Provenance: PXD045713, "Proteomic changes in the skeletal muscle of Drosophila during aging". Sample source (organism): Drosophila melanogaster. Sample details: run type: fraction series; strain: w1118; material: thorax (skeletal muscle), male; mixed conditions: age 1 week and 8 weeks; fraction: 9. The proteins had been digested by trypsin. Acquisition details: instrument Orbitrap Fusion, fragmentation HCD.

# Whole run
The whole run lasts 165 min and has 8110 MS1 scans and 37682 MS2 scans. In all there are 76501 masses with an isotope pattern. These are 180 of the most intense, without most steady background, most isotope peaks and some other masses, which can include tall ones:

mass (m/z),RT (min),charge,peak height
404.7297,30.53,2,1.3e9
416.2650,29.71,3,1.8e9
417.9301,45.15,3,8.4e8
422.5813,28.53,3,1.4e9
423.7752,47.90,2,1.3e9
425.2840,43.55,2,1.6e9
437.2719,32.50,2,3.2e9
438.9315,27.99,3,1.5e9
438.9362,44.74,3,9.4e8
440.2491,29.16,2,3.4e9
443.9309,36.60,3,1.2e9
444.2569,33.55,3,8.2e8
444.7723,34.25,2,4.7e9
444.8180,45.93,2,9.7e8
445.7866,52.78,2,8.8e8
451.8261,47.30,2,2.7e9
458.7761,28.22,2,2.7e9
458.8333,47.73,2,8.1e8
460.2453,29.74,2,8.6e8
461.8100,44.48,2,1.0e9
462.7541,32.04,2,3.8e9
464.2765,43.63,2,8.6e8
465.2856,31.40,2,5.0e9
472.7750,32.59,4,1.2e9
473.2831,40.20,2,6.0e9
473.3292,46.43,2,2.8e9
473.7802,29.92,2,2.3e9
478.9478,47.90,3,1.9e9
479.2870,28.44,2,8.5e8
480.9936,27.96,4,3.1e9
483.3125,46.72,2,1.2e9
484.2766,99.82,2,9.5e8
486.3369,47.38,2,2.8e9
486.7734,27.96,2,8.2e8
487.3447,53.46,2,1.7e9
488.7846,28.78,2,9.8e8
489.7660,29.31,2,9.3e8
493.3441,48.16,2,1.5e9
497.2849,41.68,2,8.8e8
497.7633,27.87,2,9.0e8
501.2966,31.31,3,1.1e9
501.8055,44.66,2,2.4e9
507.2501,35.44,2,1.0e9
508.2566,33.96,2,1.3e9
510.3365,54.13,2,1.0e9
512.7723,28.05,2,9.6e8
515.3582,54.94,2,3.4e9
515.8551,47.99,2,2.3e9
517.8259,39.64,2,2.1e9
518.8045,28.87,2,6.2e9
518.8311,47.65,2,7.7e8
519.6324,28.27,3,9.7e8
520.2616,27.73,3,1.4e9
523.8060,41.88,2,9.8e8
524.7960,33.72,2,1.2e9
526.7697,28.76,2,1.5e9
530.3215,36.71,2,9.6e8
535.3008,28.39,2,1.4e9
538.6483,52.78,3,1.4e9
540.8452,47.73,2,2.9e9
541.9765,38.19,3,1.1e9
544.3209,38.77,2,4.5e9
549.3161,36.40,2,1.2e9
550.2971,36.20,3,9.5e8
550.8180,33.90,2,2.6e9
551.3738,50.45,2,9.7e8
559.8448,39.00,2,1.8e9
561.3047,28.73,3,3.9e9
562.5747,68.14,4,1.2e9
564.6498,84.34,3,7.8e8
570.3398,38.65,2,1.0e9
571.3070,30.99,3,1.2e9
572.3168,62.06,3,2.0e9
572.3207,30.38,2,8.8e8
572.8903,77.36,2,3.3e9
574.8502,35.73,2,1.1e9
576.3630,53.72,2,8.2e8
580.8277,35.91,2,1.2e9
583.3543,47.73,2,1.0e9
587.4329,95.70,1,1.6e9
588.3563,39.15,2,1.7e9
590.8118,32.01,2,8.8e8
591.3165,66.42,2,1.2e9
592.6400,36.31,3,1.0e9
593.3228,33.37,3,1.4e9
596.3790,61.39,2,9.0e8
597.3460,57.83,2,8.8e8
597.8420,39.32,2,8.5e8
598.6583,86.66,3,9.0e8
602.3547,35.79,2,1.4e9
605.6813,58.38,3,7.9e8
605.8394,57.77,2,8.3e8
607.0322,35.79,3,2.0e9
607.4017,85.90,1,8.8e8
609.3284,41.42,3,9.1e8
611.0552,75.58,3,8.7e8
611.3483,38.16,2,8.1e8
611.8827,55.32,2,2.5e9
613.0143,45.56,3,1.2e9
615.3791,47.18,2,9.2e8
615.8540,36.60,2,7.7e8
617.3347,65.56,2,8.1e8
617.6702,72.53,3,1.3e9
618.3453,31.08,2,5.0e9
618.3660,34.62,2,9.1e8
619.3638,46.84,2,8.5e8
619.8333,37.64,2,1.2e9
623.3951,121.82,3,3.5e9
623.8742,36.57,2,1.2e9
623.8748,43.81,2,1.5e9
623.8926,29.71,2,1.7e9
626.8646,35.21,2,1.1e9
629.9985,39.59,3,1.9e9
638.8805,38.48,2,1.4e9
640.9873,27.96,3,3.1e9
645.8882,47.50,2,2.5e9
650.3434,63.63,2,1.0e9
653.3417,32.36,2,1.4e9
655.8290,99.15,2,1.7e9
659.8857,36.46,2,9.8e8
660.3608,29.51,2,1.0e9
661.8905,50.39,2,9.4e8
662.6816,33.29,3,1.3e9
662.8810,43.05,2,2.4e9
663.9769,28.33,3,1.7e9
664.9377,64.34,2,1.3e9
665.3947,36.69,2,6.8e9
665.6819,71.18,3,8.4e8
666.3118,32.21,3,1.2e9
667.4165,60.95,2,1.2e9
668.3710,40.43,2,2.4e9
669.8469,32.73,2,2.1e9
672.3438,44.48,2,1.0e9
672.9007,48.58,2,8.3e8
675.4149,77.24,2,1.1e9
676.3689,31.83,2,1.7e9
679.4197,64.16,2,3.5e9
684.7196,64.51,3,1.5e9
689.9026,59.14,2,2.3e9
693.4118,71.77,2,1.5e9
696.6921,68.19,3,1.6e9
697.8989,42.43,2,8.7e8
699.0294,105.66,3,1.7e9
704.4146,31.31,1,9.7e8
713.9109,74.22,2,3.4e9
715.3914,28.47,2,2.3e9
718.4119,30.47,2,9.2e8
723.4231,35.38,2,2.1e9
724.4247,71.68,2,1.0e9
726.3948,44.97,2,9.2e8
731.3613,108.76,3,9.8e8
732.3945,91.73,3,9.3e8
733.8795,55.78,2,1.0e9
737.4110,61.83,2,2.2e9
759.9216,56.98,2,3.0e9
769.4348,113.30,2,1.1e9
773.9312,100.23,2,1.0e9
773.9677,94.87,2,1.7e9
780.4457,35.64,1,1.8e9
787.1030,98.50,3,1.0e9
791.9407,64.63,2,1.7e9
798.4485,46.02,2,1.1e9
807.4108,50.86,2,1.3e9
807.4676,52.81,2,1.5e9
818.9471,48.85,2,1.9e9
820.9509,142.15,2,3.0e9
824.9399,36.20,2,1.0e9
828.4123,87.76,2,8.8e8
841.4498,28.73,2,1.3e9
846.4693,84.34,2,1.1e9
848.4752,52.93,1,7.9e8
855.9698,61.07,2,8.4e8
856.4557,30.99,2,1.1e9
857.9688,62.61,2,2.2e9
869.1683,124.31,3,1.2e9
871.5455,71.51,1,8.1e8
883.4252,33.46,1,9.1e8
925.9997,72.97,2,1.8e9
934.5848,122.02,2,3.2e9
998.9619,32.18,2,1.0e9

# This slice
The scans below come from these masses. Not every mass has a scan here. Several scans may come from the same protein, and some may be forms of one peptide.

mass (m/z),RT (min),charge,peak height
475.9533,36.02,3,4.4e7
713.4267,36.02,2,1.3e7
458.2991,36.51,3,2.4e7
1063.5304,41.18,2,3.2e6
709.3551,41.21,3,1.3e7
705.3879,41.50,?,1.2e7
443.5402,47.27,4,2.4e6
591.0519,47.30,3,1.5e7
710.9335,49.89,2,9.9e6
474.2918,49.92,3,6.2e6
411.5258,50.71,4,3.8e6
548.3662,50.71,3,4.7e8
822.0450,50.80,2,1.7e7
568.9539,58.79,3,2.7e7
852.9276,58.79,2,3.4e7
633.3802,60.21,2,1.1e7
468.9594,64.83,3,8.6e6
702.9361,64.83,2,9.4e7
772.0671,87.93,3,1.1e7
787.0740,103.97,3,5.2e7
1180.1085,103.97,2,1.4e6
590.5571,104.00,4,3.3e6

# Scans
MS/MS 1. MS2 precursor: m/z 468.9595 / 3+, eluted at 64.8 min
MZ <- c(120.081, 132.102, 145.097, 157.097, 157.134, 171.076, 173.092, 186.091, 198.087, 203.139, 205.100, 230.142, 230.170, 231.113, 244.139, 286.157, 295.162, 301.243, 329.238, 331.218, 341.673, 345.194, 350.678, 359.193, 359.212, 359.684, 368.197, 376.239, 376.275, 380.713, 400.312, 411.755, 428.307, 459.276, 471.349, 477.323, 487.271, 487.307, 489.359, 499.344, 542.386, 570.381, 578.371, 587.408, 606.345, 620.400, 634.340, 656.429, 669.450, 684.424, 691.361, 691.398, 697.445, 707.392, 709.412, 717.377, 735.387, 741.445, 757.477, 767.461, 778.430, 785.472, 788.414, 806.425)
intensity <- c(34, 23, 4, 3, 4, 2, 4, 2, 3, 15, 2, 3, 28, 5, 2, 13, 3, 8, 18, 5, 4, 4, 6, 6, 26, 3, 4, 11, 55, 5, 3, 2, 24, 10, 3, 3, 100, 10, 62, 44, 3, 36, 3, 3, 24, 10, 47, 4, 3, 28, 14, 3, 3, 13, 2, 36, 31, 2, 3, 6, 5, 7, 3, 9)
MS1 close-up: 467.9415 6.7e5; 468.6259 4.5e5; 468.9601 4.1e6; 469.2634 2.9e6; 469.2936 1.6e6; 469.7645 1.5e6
Interpreted peaks: 230.170 tag ion, 301.243 a1, 329.238 b1, 376.275 y1, 400.312 a2, 428.307 b2, 471.349 a3, 489.359 y2, 499.344 b3, 542.386 a4, 570.381 b4, 620.400 y3, 656.429 a5, 684.424 b5, 757.477 a6, 767.461 b6-H2O, 785.472 b6
Proposed peptides:
* [TMT6plex]-VVAANTMLK[TMT6plex] 0.99

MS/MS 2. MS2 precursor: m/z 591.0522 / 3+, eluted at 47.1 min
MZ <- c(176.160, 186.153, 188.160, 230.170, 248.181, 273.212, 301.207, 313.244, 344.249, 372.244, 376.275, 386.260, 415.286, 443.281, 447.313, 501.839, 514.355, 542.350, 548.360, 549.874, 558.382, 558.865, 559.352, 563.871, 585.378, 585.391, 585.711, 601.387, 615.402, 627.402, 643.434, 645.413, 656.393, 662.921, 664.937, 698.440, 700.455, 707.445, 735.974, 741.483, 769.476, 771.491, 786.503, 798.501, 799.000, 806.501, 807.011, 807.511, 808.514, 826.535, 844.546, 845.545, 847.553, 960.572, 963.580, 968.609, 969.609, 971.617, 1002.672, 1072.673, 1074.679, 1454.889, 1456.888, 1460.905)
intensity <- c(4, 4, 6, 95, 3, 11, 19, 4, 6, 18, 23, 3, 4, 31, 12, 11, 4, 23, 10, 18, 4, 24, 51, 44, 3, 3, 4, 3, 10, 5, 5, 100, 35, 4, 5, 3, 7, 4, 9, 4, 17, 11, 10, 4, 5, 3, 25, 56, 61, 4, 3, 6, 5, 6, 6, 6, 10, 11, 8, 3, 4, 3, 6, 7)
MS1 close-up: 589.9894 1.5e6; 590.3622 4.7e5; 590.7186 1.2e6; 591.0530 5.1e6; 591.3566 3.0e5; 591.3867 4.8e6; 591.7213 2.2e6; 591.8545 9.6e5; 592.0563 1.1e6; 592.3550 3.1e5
Interpreted peaks: 230.170 tag ion, 273.212 a1, 301.207 b1, 344.249 a2, 372.244 b2, 376.275 y1, 415.286 a3, 443.281 b3, 447.313 y2, 501.839 y5^2, 514.355 a4, 542.350 b4, 548.360 y3, 549.874 y6-NH3^2, 558.382 y6^2, 563.871 b7^2, 585.378 precursor-NH3^3, 585.391 int. NIK[TMT6plex], 585.711 precursor-NH3^3+i, 615.402 y7^2, 627.402 y4-H2O, 645.413 y4, 656.393 b5, 662.921 b9^2, 664.937 y8^2, 698.440 b10^2, 700.455 y9^2, 735.974 y10^2, 741.483 a6, 769.476 b6, 1002.672 y5
Proposed peptides:
* [TMT6plex]-AAAVNIK[TMT6plex]PTAK[TMT6plex] 0.99

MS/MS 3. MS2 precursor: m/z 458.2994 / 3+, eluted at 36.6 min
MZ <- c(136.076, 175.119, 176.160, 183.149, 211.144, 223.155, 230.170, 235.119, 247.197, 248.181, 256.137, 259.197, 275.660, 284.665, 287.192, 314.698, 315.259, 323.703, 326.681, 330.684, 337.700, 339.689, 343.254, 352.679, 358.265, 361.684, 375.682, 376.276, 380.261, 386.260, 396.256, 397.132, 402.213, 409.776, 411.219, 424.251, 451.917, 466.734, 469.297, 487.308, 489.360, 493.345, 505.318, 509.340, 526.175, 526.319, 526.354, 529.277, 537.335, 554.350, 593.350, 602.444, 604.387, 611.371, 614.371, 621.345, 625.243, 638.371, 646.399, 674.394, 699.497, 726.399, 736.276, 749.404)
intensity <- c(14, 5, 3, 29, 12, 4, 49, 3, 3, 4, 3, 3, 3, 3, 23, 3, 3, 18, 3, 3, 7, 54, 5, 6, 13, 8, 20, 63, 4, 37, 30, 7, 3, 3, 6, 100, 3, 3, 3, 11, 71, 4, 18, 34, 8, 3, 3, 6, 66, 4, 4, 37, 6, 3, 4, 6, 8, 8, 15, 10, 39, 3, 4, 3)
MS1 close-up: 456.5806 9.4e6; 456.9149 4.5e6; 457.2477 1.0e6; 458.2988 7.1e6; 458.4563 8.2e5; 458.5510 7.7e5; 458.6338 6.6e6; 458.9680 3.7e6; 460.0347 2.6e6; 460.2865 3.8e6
Interpreted peaks: 183.149 int. PL-CO, 211.144 int. PL, 230.170 tag ion, 235.119 int. HP, 259.197 a1, 287.192 b1, 337.700 b4^2, 358.265 y1-H2O, 376.276 y1, 396.256 a2, 424.251 b2, 489.360 y2, 509.340 a3, 537.335 b3, 602.444 y3, 646.399 a4, 674.394 b4, 699.497 y4
Proposed peptides:
* [TMT6plex]-GHLHPLLK[TMT6plex] 0.99

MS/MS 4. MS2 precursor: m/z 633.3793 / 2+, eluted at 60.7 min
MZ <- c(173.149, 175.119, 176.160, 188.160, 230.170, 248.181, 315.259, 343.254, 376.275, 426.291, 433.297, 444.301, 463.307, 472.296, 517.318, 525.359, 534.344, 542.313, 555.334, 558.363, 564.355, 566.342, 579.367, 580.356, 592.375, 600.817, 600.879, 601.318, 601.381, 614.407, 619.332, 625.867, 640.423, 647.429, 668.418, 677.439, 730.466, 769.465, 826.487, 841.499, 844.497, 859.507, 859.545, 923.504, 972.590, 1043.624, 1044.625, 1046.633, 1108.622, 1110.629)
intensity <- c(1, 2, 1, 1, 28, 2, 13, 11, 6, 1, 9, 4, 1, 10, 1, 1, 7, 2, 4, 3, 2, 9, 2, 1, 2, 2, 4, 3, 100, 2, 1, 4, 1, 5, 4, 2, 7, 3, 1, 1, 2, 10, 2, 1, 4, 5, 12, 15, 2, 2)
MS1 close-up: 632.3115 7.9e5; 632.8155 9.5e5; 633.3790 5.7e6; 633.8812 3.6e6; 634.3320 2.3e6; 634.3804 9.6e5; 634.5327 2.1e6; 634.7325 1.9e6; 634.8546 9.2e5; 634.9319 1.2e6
Interpreted peaks: 230.170 tag ion, 315.259 a1, 343.254 b1, 376.275 y1, 426.291 b2-CH4SO, 463.307 y2, 517.318 y3-NH3, 534.344 y3, 555.334 b3-CH4SO, 601.318 b3-H2O, 601.381 precursor-CH4SO^2, 619.332 b3, 647.429 y4, 668.418 b4-CH4SO, 826.487 b6-CH4SO, 859.507 y6-CH4SO, 923.504 y6
Proposed peptides:
* [TMT6plex]-LM[Oxidation]ELASK[TMT6plex] 0.50
* [TMT6plex]-IM[Oxidation]ELASK[TMT6plex] 0.50
Leucine and isoleucine cannot be told apart here.

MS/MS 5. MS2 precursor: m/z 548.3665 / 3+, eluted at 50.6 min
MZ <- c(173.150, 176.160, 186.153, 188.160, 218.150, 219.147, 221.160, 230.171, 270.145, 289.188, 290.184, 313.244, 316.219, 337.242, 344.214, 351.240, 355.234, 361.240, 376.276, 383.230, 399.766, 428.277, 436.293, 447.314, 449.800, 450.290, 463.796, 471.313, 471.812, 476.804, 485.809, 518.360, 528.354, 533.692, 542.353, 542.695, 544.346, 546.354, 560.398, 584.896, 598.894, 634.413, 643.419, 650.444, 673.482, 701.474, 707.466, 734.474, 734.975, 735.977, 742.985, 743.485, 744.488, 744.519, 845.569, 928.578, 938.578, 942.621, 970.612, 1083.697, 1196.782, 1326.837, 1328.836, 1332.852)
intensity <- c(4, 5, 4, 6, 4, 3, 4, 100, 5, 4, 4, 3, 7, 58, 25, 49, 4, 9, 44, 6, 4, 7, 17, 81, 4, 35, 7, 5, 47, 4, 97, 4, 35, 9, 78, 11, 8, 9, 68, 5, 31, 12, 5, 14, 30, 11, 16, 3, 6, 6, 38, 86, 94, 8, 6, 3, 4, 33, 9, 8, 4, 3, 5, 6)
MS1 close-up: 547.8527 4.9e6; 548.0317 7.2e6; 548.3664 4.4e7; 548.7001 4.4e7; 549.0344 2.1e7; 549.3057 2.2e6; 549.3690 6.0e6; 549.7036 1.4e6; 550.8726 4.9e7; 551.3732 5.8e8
Interpreted peaks: 230.171 tag ion, 270.145 int. PTA, 316.219 a1, 337.242 y4^2, 344.214 b1, 351.240 b2^2, 376.276 y1, 383.230 int. PTAI, 399.766 b3^2, 447.314 y2, 450.290 b4^2, 471.812 y7^2, 476.804 b5-H2O^2, 485.809 b5^2, 542.353 b6^2, 542.695 precursor-NH3^3, 560.398 y3, 598.894 b7^2, 634.413 b8^2, 650.444 y8^2, 673.482 y4, 701.474 b2, 744.519 y5, 845.569 y6, 942.621 y7, 970.612 b5, 1083.697 b6, 1196.782 b7
Proposed peptides:
* [TMT6plex]-NK[TMT6plex]PTAIIAK[TMT6plex] 0.99

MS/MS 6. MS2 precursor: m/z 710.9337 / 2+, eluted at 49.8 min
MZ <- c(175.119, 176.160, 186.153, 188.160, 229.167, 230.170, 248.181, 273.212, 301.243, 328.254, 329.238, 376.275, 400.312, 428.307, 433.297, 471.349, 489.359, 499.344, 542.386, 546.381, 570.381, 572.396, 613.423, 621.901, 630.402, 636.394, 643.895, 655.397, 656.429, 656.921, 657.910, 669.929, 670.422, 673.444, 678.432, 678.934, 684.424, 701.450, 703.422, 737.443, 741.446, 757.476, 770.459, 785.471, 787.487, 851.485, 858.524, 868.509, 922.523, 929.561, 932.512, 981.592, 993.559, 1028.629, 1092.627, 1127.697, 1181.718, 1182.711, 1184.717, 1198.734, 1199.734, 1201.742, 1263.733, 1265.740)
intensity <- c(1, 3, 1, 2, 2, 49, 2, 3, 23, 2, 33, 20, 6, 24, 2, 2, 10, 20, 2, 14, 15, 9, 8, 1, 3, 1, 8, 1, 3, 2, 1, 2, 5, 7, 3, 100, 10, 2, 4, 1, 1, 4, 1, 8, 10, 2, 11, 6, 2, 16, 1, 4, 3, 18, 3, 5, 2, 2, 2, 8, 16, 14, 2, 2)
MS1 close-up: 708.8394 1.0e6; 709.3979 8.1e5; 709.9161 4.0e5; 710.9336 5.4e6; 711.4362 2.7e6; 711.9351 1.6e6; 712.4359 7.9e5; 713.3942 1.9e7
Relative to scan 1, the neutral mass is about 16.00 Da heavier. The peaks in common include scan 1's b1, b2, b3, b4, b5, b6, y1 and y2. Shifted by that mass: that scan's y3 to 636.394.
Interpreted peaks: 230.170 tag ion, 301.243 a1, 329.238 b1, 376.275 y1, 400.312 a2, 428.307 b2, 471.349 a3, 489.359 y2, 499.344 b3, 542.386 a4, 570.381 b4, 572.396 y3-CH4SO, 636.394 y3, 656.429 a5, 673.444 y4-CH4SO, 678.934 precursor-CH4SO^2, 684.424 b5, 737.443 y4, 757.476 a6, 785.471 b6, 787.487 y5-CH4SO, 851.485 y5, 858.524 y6-CH4SO, 868.509 b7-CH4SO, 922.523 y6, 929.561 y7-CH4SO, 932.512 b7, 981.592 b8-CH4SO, 993.559 y7, 1028.629 y8-CH4SO, 1092.627 y8
Proposed peptides:
* [TMT6plex]-VVAANTM[Oxidation]LK[TMT6plex] 0.99

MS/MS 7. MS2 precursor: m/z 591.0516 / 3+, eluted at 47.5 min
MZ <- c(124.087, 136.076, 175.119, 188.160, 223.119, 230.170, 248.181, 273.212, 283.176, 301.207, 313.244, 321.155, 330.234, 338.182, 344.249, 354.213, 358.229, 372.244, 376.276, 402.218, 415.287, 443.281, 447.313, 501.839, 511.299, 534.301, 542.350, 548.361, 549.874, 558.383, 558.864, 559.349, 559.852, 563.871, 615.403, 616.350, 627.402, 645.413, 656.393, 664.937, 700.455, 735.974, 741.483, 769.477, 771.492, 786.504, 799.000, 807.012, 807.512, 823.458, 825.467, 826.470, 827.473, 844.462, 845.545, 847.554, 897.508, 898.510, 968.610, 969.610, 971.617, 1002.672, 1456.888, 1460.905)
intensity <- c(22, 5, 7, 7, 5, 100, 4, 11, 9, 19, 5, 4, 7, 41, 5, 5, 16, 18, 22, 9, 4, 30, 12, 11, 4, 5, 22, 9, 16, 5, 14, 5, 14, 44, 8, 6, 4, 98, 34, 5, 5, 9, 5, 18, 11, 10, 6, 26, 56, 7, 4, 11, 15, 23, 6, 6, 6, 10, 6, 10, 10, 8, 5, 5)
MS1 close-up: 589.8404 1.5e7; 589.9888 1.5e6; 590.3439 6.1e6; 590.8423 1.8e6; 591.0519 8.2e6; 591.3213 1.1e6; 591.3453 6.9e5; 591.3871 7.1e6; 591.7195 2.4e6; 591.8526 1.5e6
Same precursor as scan 2 and at about the same time. Shared peaks include scan 2's y4, y5, y5^2, y6^2, y7^2, y8^2, y9^2 and y10^2.
Interpreted peaks: 230.170 tag ion, 273.212 a1, 301.207 b1, 344.249 a2, 372.244 b2, 376.276 y1, 415.287 a3, 443.281 b3, 447.313 y2, 501.839 y5^2, 542.350 b4, 548.361 y3, 549.874 y6-NH3^2, 558.383 y6^2, 563.871 b7^2, 615.403 y7^2, 627.402 y4-H2O, 645.413 y4, 656.393 b5, 664.937 y8^2, 700.455 y9^2, 735.974 y10^2, 741.483 a6, 769.477 b6, 1002.672 y5
Proposed peptides:
* [TMT6plex]-AAAVNIK[TMT6plex]PTAK[TMT6plex] 0.99

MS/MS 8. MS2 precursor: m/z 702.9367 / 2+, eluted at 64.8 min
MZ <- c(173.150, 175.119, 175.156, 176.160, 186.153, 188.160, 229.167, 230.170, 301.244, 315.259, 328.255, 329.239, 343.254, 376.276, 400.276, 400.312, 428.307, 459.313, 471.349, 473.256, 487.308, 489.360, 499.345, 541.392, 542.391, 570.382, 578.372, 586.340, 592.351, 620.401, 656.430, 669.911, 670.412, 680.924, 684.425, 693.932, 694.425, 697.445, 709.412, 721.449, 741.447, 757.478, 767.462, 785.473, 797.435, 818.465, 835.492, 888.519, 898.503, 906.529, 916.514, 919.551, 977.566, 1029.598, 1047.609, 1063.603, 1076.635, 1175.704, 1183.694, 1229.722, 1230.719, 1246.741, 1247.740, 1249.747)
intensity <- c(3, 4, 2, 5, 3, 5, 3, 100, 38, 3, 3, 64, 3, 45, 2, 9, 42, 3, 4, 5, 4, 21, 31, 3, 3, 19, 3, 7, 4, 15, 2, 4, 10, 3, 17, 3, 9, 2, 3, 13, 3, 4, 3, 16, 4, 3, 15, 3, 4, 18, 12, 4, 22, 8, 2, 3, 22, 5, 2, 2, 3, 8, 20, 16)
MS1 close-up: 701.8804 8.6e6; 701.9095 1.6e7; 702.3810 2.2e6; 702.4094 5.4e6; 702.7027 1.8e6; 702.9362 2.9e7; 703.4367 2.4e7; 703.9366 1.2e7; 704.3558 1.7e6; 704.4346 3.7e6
Same neutral mass as scan 1, at another charge and at about the same time. Shared peaks include scan 1's b2, b3, b4, b5, b6, y1, y2 and y3.
Interpreted peaks: 230.170 tag ion, 301.244 a1, 329.239 b1, 376.276 y1, 400.312 a2, 428.307 b2, 471.349 a3, 489.360 y2, 499.345 b3, 542.391 a4, 570.382 b4, 620.401 y3, 656.430 a5, 684.425 b5, 693.932 precursor-H2O^2, 694.425 precursor-NH3^2, 721.449 y4, 757.478 a6, 767.462 b6-H2O, 785.473 b6, 818.465 y5-NH3, 835.492 y5, 888.519 y6-H2O, 898.503 b7-H2O, 906.529 y6, 916.514 b7, 977.566 y7, 1029.598 b8, 1076.635 y8
Proposed peptides:
* [TMT6plex]-VVAANTMLK[TMT6plex] 0.99

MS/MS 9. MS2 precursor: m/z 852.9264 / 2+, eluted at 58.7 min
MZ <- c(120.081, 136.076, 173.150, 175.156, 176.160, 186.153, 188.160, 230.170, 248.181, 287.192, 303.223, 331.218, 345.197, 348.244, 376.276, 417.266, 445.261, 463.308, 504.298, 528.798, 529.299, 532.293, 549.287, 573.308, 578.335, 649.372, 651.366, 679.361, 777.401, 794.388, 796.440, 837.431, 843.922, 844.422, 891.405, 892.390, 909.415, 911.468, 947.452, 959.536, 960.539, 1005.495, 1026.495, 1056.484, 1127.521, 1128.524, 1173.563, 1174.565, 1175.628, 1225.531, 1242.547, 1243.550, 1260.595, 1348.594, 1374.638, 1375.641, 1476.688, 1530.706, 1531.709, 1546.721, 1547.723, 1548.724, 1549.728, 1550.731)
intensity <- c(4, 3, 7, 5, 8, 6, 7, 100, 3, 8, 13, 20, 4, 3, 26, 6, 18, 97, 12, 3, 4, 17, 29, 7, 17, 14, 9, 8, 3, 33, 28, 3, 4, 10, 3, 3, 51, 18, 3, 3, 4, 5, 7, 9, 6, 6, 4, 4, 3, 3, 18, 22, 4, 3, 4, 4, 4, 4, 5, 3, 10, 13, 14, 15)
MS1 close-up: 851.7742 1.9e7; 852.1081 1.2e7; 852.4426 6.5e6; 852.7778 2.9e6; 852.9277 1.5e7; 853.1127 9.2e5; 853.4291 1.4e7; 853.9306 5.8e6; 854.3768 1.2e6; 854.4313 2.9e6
Interpreted peaks: 120.081 imm. F, 230.170 tag ion, 303.223 a1, 331.218 b1, 376.276 y1, 417.266 a2, 445.261 b2, 463.308 y2, 504.298 a3, 532.293 b3, 578.335 y3, 649.372 y4, 651.366 a4, 679.361 b4, 794.388 b5, 796.440 y5, 843.922 precursor-H2O^2, 844.422 precursor-NH3^2, 891.405 b6-H2O, 892.390 b6-NH3, 909.415 b6, 911.468 y6, 1026.495 y7, 1056.484 b7, 1127.521 b8, 1128.524 b8+i, 1173.563 y8, 1174.565 y8+i, 1225.531 b9-NH3, 1242.547 b9, 1243.550 b9+i, 1260.595 y9, 1374.638 y10, 1375.641 y10+i
Proposed peptides:
* [TMT6plex]-TNSFDDFADSK[TMT6plex] 0.99

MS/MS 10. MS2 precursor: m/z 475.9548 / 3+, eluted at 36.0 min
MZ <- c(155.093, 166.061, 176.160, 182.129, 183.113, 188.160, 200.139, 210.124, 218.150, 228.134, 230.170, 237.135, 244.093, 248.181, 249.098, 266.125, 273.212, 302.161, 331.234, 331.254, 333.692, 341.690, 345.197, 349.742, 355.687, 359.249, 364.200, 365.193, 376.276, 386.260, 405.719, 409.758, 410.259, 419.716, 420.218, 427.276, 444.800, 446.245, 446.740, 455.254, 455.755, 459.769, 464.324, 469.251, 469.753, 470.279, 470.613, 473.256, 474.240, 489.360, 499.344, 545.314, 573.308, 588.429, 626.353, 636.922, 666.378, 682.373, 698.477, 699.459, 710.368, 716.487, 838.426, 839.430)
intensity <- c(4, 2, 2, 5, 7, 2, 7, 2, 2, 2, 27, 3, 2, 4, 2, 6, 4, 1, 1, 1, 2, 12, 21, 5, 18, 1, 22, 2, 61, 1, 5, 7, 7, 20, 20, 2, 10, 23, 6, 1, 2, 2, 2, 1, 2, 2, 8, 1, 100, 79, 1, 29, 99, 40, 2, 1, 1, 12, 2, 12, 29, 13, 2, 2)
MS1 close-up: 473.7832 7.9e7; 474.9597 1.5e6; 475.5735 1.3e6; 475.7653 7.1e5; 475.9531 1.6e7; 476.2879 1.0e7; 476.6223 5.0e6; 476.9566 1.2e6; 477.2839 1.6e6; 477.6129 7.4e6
Interpreted peaks: 200.139 int. QV-CO, 228.134 int. QV, 230.170 tag ion, 237.135 int. VH, 266.125 int. HQ, 345.197 b1, 355.687 b4^2, 359.249 y1-NH3, 365.193 int. VHQ, 376.276 y1, 419.716 b5^2, 420.218 b5^2+i, 427.276 y5^2, 446.245 a2, 469.251 b6^2, 469.753 b6^2+i, 470.279 precursor-NH3^3, 474.240 b2, 489.360 y2, 545.314 a3, 573.308 b3, 588.429 y3, 682.373 a4, 698.477 y4-H2O, 699.459 y4-NH3, 710.368 b4, 716.487 y4, 838.426 b5, 839.430 b5+i
Proposed peptides:
* [TMT6plex]-DEVHQVLK[TMT6plex] 0.99

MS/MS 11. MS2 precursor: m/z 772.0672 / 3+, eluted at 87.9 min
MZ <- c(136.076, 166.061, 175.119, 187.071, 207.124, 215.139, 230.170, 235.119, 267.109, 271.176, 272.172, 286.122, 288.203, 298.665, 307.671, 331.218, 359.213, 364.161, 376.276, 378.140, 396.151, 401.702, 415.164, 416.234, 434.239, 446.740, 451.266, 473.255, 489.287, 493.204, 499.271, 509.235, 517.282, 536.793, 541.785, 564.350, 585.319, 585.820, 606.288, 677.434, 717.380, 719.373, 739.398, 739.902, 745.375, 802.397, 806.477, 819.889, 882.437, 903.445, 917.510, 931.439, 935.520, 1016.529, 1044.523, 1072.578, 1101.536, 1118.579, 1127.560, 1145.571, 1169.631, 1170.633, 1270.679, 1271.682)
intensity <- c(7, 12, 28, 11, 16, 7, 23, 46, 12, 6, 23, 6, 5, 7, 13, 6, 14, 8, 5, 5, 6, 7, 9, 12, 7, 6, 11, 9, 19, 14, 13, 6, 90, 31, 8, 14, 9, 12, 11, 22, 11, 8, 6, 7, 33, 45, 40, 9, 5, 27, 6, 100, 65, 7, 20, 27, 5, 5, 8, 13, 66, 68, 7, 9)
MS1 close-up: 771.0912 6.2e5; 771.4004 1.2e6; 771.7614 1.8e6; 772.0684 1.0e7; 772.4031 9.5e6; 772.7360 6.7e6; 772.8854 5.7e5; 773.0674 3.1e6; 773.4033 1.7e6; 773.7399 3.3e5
Interpreted peaks: 136.076 imm. Y, 175.119 y1, 187.071 int. GE, 207.124 int. PH-CO, 215.139 int. LT, 230.170 tag ion, 235.119 int. PH, 267.109 int. HE, 271.176 y2-NH3, 286.122 int. PMG, 288.203 y2, 331.218 a1, 359.213 b1, 364.161 int. PHE, 378.140 int. HEE-H2O, 396.151 int. HEE, 415.164 int. PMGE, 416.234 b2, 434.239 y3-NH3, 451.266 y3, 489.287 a3, 493.204 int. PHEE, 499.271 b3-H2O, 509.235 int. HEEI, 517.282 b3, 536.793 y8^2, 564.350 y4, 585.319 y9^2, 585.820 y9^2+i, 606.288 int. PHEEI, 677.434 y5, 717.380 a5, 719.373 int. PHEEIL, 745.375 b5, 802.397 b6, 806.477 y6, 903.445 a7, 917.510 y7-H2O, 931.439 b7, 935.520 y7, 1016.529 a8, 1044.523 b8, 1072.578 y8, 1127.560 b9-H2O, 1145.571 b9, 1169.631 y9, 1170.633 y9+i, 1270.679 y10, 1271.682 y10+i
Proposed peptides:
* [TMT6plex]-EGTPMGELTPHEEILYLR 0.99

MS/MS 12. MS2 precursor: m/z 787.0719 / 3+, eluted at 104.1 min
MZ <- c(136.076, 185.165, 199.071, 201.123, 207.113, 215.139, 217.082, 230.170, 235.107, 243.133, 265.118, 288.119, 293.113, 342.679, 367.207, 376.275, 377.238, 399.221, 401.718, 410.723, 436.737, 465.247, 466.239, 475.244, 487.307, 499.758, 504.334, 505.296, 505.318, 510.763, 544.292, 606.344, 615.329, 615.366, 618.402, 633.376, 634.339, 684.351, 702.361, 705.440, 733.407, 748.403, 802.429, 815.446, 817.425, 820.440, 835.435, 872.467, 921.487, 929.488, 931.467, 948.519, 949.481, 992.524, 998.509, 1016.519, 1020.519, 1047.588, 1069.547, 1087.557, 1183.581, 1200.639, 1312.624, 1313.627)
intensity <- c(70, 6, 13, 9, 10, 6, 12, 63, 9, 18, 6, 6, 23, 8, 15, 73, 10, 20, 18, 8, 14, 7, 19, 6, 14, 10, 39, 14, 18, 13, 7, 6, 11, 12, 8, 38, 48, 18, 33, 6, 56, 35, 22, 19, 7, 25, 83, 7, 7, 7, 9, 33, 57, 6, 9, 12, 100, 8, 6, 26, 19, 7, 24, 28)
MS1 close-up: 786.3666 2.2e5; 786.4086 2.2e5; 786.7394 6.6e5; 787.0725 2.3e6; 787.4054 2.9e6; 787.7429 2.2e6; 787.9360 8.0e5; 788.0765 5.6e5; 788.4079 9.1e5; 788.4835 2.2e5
Interpreted peaks: 136.076 imm. Y, 199.071 int. SE-H2O, 201.123 int. LS, 207.113 int. AY-CO, 217.082 int. SE, 230.170 tag ion, 235.107 int. AY, 265.118 int. YE-CO, 288.119 int. SEA, 293.113 int. YE, 376.275 y1, 377.238 b1, 487.307 y2-NH3, 504.334 y2, 505.296 b2, 606.344 a3, 615.366 y3-H2O, 633.376 y3, 634.339 b3, 733.407 b4, 748.403 y4, 802.429 b5-H2O, 817.425 y5-H2O, 820.440 b5, 835.435 y5, 921.487 a6, 931.467 b6-H2O, 948.519 y6, 949.481 b6, 992.524 a7, 1020.519 b7, 1047.588 y7, 1183.581 b8, 1312.624 b9, 1313.627 b9+i
Proposed peptides:
* [TMT6plex]-FQEVSEAYEVLSDEQK[TMT6plex] 0.99

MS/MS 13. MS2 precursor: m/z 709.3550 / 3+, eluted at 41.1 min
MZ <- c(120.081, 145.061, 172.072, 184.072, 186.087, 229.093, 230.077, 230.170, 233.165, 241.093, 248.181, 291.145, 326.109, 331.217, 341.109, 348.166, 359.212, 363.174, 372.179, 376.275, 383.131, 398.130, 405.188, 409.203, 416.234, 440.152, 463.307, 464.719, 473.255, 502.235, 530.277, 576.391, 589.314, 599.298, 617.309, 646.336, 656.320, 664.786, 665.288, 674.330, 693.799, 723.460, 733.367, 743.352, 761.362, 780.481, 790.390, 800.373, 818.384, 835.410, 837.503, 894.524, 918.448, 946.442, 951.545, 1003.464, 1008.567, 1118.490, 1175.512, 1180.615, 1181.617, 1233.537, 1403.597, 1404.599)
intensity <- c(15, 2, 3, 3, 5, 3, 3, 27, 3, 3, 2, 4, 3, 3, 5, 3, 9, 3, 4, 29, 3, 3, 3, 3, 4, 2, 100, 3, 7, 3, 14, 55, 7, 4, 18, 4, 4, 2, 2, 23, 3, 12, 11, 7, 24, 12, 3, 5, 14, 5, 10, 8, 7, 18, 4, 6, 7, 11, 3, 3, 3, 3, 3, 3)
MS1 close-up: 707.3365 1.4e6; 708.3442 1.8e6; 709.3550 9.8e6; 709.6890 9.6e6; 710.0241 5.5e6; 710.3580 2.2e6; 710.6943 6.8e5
Interpreted peaks: 120.081 imm. F, 145.061 int. GS, 172.072 int. GGG, 186.087 int. GQ, 229.093 int. GGGG, 230.077 int. GDG, 230.170 tag ion, 331.217 a1, 359.212 b1, 376.275 y1, 416.234 b2, 463.307 y2, 473.255 b3, 530.277 b4, 576.391 y3, 589.314 a5, 599.298 b5-H2O, 617.309 b5, 646.336 a6, 656.320 b6-H2O, 674.330 b6, 723.460 y4, 733.367 a7, 743.352 b7-H2O, 761.362 b7, 780.481 y5, 790.390 a8, 800.373 b8-H2O, 818.384 b8, 837.503 y6, 894.524 y7, 918.448 a9, 946.442 b9, 951.545 y8, 1003.464 b10, 1008.567 y9, 1118.490 b11, 1175.512 b12, 1180.615 y11, 1181.617 y11+i, 1403.597 b16, 1404.599 b16+i
Proposed peptides:
* [TMT6plex]-EGGGSGSGQGDGGGGGFISK[TMT6plex] 0.99

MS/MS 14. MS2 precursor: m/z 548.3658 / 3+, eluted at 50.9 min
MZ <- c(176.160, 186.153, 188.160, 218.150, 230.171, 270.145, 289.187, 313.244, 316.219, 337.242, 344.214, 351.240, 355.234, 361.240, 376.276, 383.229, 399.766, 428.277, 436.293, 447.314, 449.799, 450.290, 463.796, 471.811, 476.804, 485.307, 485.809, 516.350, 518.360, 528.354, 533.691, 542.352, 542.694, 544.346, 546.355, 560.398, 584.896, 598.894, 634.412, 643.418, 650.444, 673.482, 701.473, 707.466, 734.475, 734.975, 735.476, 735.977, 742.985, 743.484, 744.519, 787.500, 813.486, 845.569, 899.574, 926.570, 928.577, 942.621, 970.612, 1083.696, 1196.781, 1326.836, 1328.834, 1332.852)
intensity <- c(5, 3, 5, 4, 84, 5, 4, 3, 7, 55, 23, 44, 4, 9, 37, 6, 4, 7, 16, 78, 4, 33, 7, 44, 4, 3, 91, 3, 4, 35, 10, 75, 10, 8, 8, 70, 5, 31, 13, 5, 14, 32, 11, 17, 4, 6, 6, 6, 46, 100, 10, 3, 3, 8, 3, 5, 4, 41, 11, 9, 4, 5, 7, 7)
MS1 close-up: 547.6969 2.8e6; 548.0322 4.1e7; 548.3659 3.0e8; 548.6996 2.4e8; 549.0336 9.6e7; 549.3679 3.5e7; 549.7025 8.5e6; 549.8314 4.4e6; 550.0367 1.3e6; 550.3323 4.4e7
Same precursor as scan 5 and at about the same time. Recurring here: scan 5's y3, y4, y4^2, y5, y6, y7, y7^2 and y8^2.
Interpreted peaks: 230.171 tag ion, 270.145 int. PTA, 316.219 a1, 337.242 y4^2, 344.214 b1, 351.240 b2^2, 376.276 y1, 383.229 int. PTAI, 399.766 b3^2, 447.314 y2, 450.290 b4^2, 471.811 y7^2, 476.804 b5-H2O^2, 485.809 b5^2, 542.352 b6^2, 542.694 precursor-NH3^3, 560.398 y3, 598.894 b7^2, 634.412 b8^2, 650.444 y8^2, 673.482 y4, 701.473 b2, 744.519 y5, 845.569 y6, 899.574 b4, 942.621 y7, 970.612 b5, 1083.696 b6, 1196.781 b7
Proposed peptides:
* [TMT6plex]-NK[TMT6plex]PTAIIAK[TMT6plex] 0.99

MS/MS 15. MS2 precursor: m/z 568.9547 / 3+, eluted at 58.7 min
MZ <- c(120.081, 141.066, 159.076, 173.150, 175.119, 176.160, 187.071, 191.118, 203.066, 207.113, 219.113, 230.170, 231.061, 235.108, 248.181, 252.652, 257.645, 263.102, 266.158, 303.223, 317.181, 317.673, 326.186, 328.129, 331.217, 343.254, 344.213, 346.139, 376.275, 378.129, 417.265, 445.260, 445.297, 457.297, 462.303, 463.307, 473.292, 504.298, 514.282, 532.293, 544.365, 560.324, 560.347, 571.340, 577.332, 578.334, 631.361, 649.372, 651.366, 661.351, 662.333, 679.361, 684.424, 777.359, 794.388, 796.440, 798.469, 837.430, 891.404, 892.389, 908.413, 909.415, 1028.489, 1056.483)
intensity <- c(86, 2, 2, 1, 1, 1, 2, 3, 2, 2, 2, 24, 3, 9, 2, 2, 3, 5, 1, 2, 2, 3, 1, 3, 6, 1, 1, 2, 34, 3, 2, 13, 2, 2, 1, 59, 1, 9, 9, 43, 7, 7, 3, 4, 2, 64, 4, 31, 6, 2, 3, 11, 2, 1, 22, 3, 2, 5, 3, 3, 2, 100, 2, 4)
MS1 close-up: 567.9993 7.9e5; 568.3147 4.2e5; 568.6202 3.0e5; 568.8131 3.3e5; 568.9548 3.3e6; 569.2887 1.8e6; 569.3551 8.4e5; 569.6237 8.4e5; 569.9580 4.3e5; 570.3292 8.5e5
The same neutral mass as scan 9, at another charge and at about the same time. The peaks in common include that scan's b5, b6, b7, y1, y2, y3, y4 and y5.
Interpreted peaks: 120.081 imm. F, 159.076 int. AD-CO, 187.071 int. AD, 191.118 int. FA-CO, 203.066 int. DS, 207.113 int. SF-CO, 219.113 int. FA, 230.170 tag ion, 231.061 int. DD, 235.108 int. SF, 263.102 int. FD, 303.223 a1, 331.217 b1, 376.275 y1, 378.129 int. FDD, 417.265 a2, 445.260 b2, 445.297 y2-H2O, 463.307 y2, 504.298 a3, 514.282 b3-H2O, 532.293 b3, 560.324 y3-H2O, 578.334 y3, 631.361 y4-H2O, 649.372 y4, 651.366 a4, 661.351 b4-H2O, 662.333 b4-NH3, 679.361 b4, 777.359 b5-NH3, 794.388 b5, 796.440 y5, 891.404 b6-H2O, 892.389 b6-NH3, 909.415 b6, 1028.489 a7, 1056.483 b7
Proposed peptides:
* [TMT6plex]-TNSFDDFADSK[TMT6plex] 0.99

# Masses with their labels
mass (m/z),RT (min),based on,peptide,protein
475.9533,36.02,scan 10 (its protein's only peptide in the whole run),[TMT6plex]-DEVHQVLK[TMT6plex],GH03273p (Q961V9) (rests on one peptide)
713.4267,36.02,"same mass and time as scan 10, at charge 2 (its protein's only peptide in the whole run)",[TMT6plex]-DEVHQVLK[TMT6plex],GH03273p (Q961V9) (rests on one peptide)
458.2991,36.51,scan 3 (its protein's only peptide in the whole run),[TMT6plex]-GHLHPLLK[TMT6plex],alpha-PheRS (rests on one peptide)
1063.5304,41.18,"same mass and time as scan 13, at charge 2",[TMT6plex]-EGGGSGSGQGDGGGGGFISK[TMT6plex],l(2)tid
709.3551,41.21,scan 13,[TMT6plex]-EGGGSGSGQGDGGGGGFISK[TMT6plex],l(2)tid
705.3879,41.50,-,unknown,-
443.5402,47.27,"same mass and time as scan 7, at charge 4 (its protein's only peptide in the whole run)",[TMT6plex]-AAAVNIK[TMT6plex]PTAK[TMT6plex],CCT4 (rests on one peptide)
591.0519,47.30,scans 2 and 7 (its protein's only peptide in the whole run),[TMT6plex]-AAAVNIK[TMT6plex]PTAK[TMT6plex],CCT4 (rests on one peptide)
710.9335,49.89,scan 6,[TMT6plex]-VVAANTM[Oxidation]LK[TMT6plex],Prosbeta2
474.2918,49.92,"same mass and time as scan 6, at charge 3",[TMT6plex]-VVAANTM[Oxidation]LK[TMT6plex],Prosbeta2
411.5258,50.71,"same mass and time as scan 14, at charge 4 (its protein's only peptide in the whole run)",[TMT6plex]-NK[TMT6plex]PTAIIAK[TMT6plex],Tkt (rests on one peptide)
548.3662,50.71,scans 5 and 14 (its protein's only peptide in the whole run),[TMT6plex]-NK[TMT6plex]PTAIIAK[TMT6plex],Tkt (rests on one peptide)
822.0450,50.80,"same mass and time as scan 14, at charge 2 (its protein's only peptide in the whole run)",[TMT6plex]-NK[TMT6plex]PTAIIAK[TMT6plex],Tkt (rests on one peptide)
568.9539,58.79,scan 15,[TMT6plex]-TNSFDDFADSK[TMT6plex],l(2)tid
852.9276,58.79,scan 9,[TMT6plex]-TNSFDDFADSK[TMT6plex],l(2)tid
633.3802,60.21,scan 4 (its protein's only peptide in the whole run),[TMT6plex]-LM[Oxidation]ELASK[TMT6plex] (I or L uncertain),Glos (rests on one peptide)
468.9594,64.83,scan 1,[TMT6plex]-VVAANTMLK[TMT6plex],Prosbeta2
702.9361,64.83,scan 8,[TMT6plex]-VVAANTMLK[TMT6plex],Prosbeta2
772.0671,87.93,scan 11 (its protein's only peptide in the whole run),[TMT6plex]-EGTPMGELTPHEEILYLR,Tango11 (rests on one peptide)
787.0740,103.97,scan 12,[TMT6plex]-FQEVSEAYEVLSDEQK[TMT6plex],l(2)tid
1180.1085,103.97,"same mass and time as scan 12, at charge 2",[TMT6plex]-FQEVSEAYEVLSDEQK[TMT6plex],l(2)tid
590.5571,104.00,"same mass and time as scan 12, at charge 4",[TMT6plex]-FQEVSEAYEVLSDEQK[TMT6plex],l(2)tid

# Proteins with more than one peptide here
- Scans 9, 12, 13 and 15: 3 peptides of DnaJ homolog l(2)tid, mitochondrial (l(2)tid, Q27237). These scans cover residues 107-122, 183-193 and 495-514 of its 520 residues.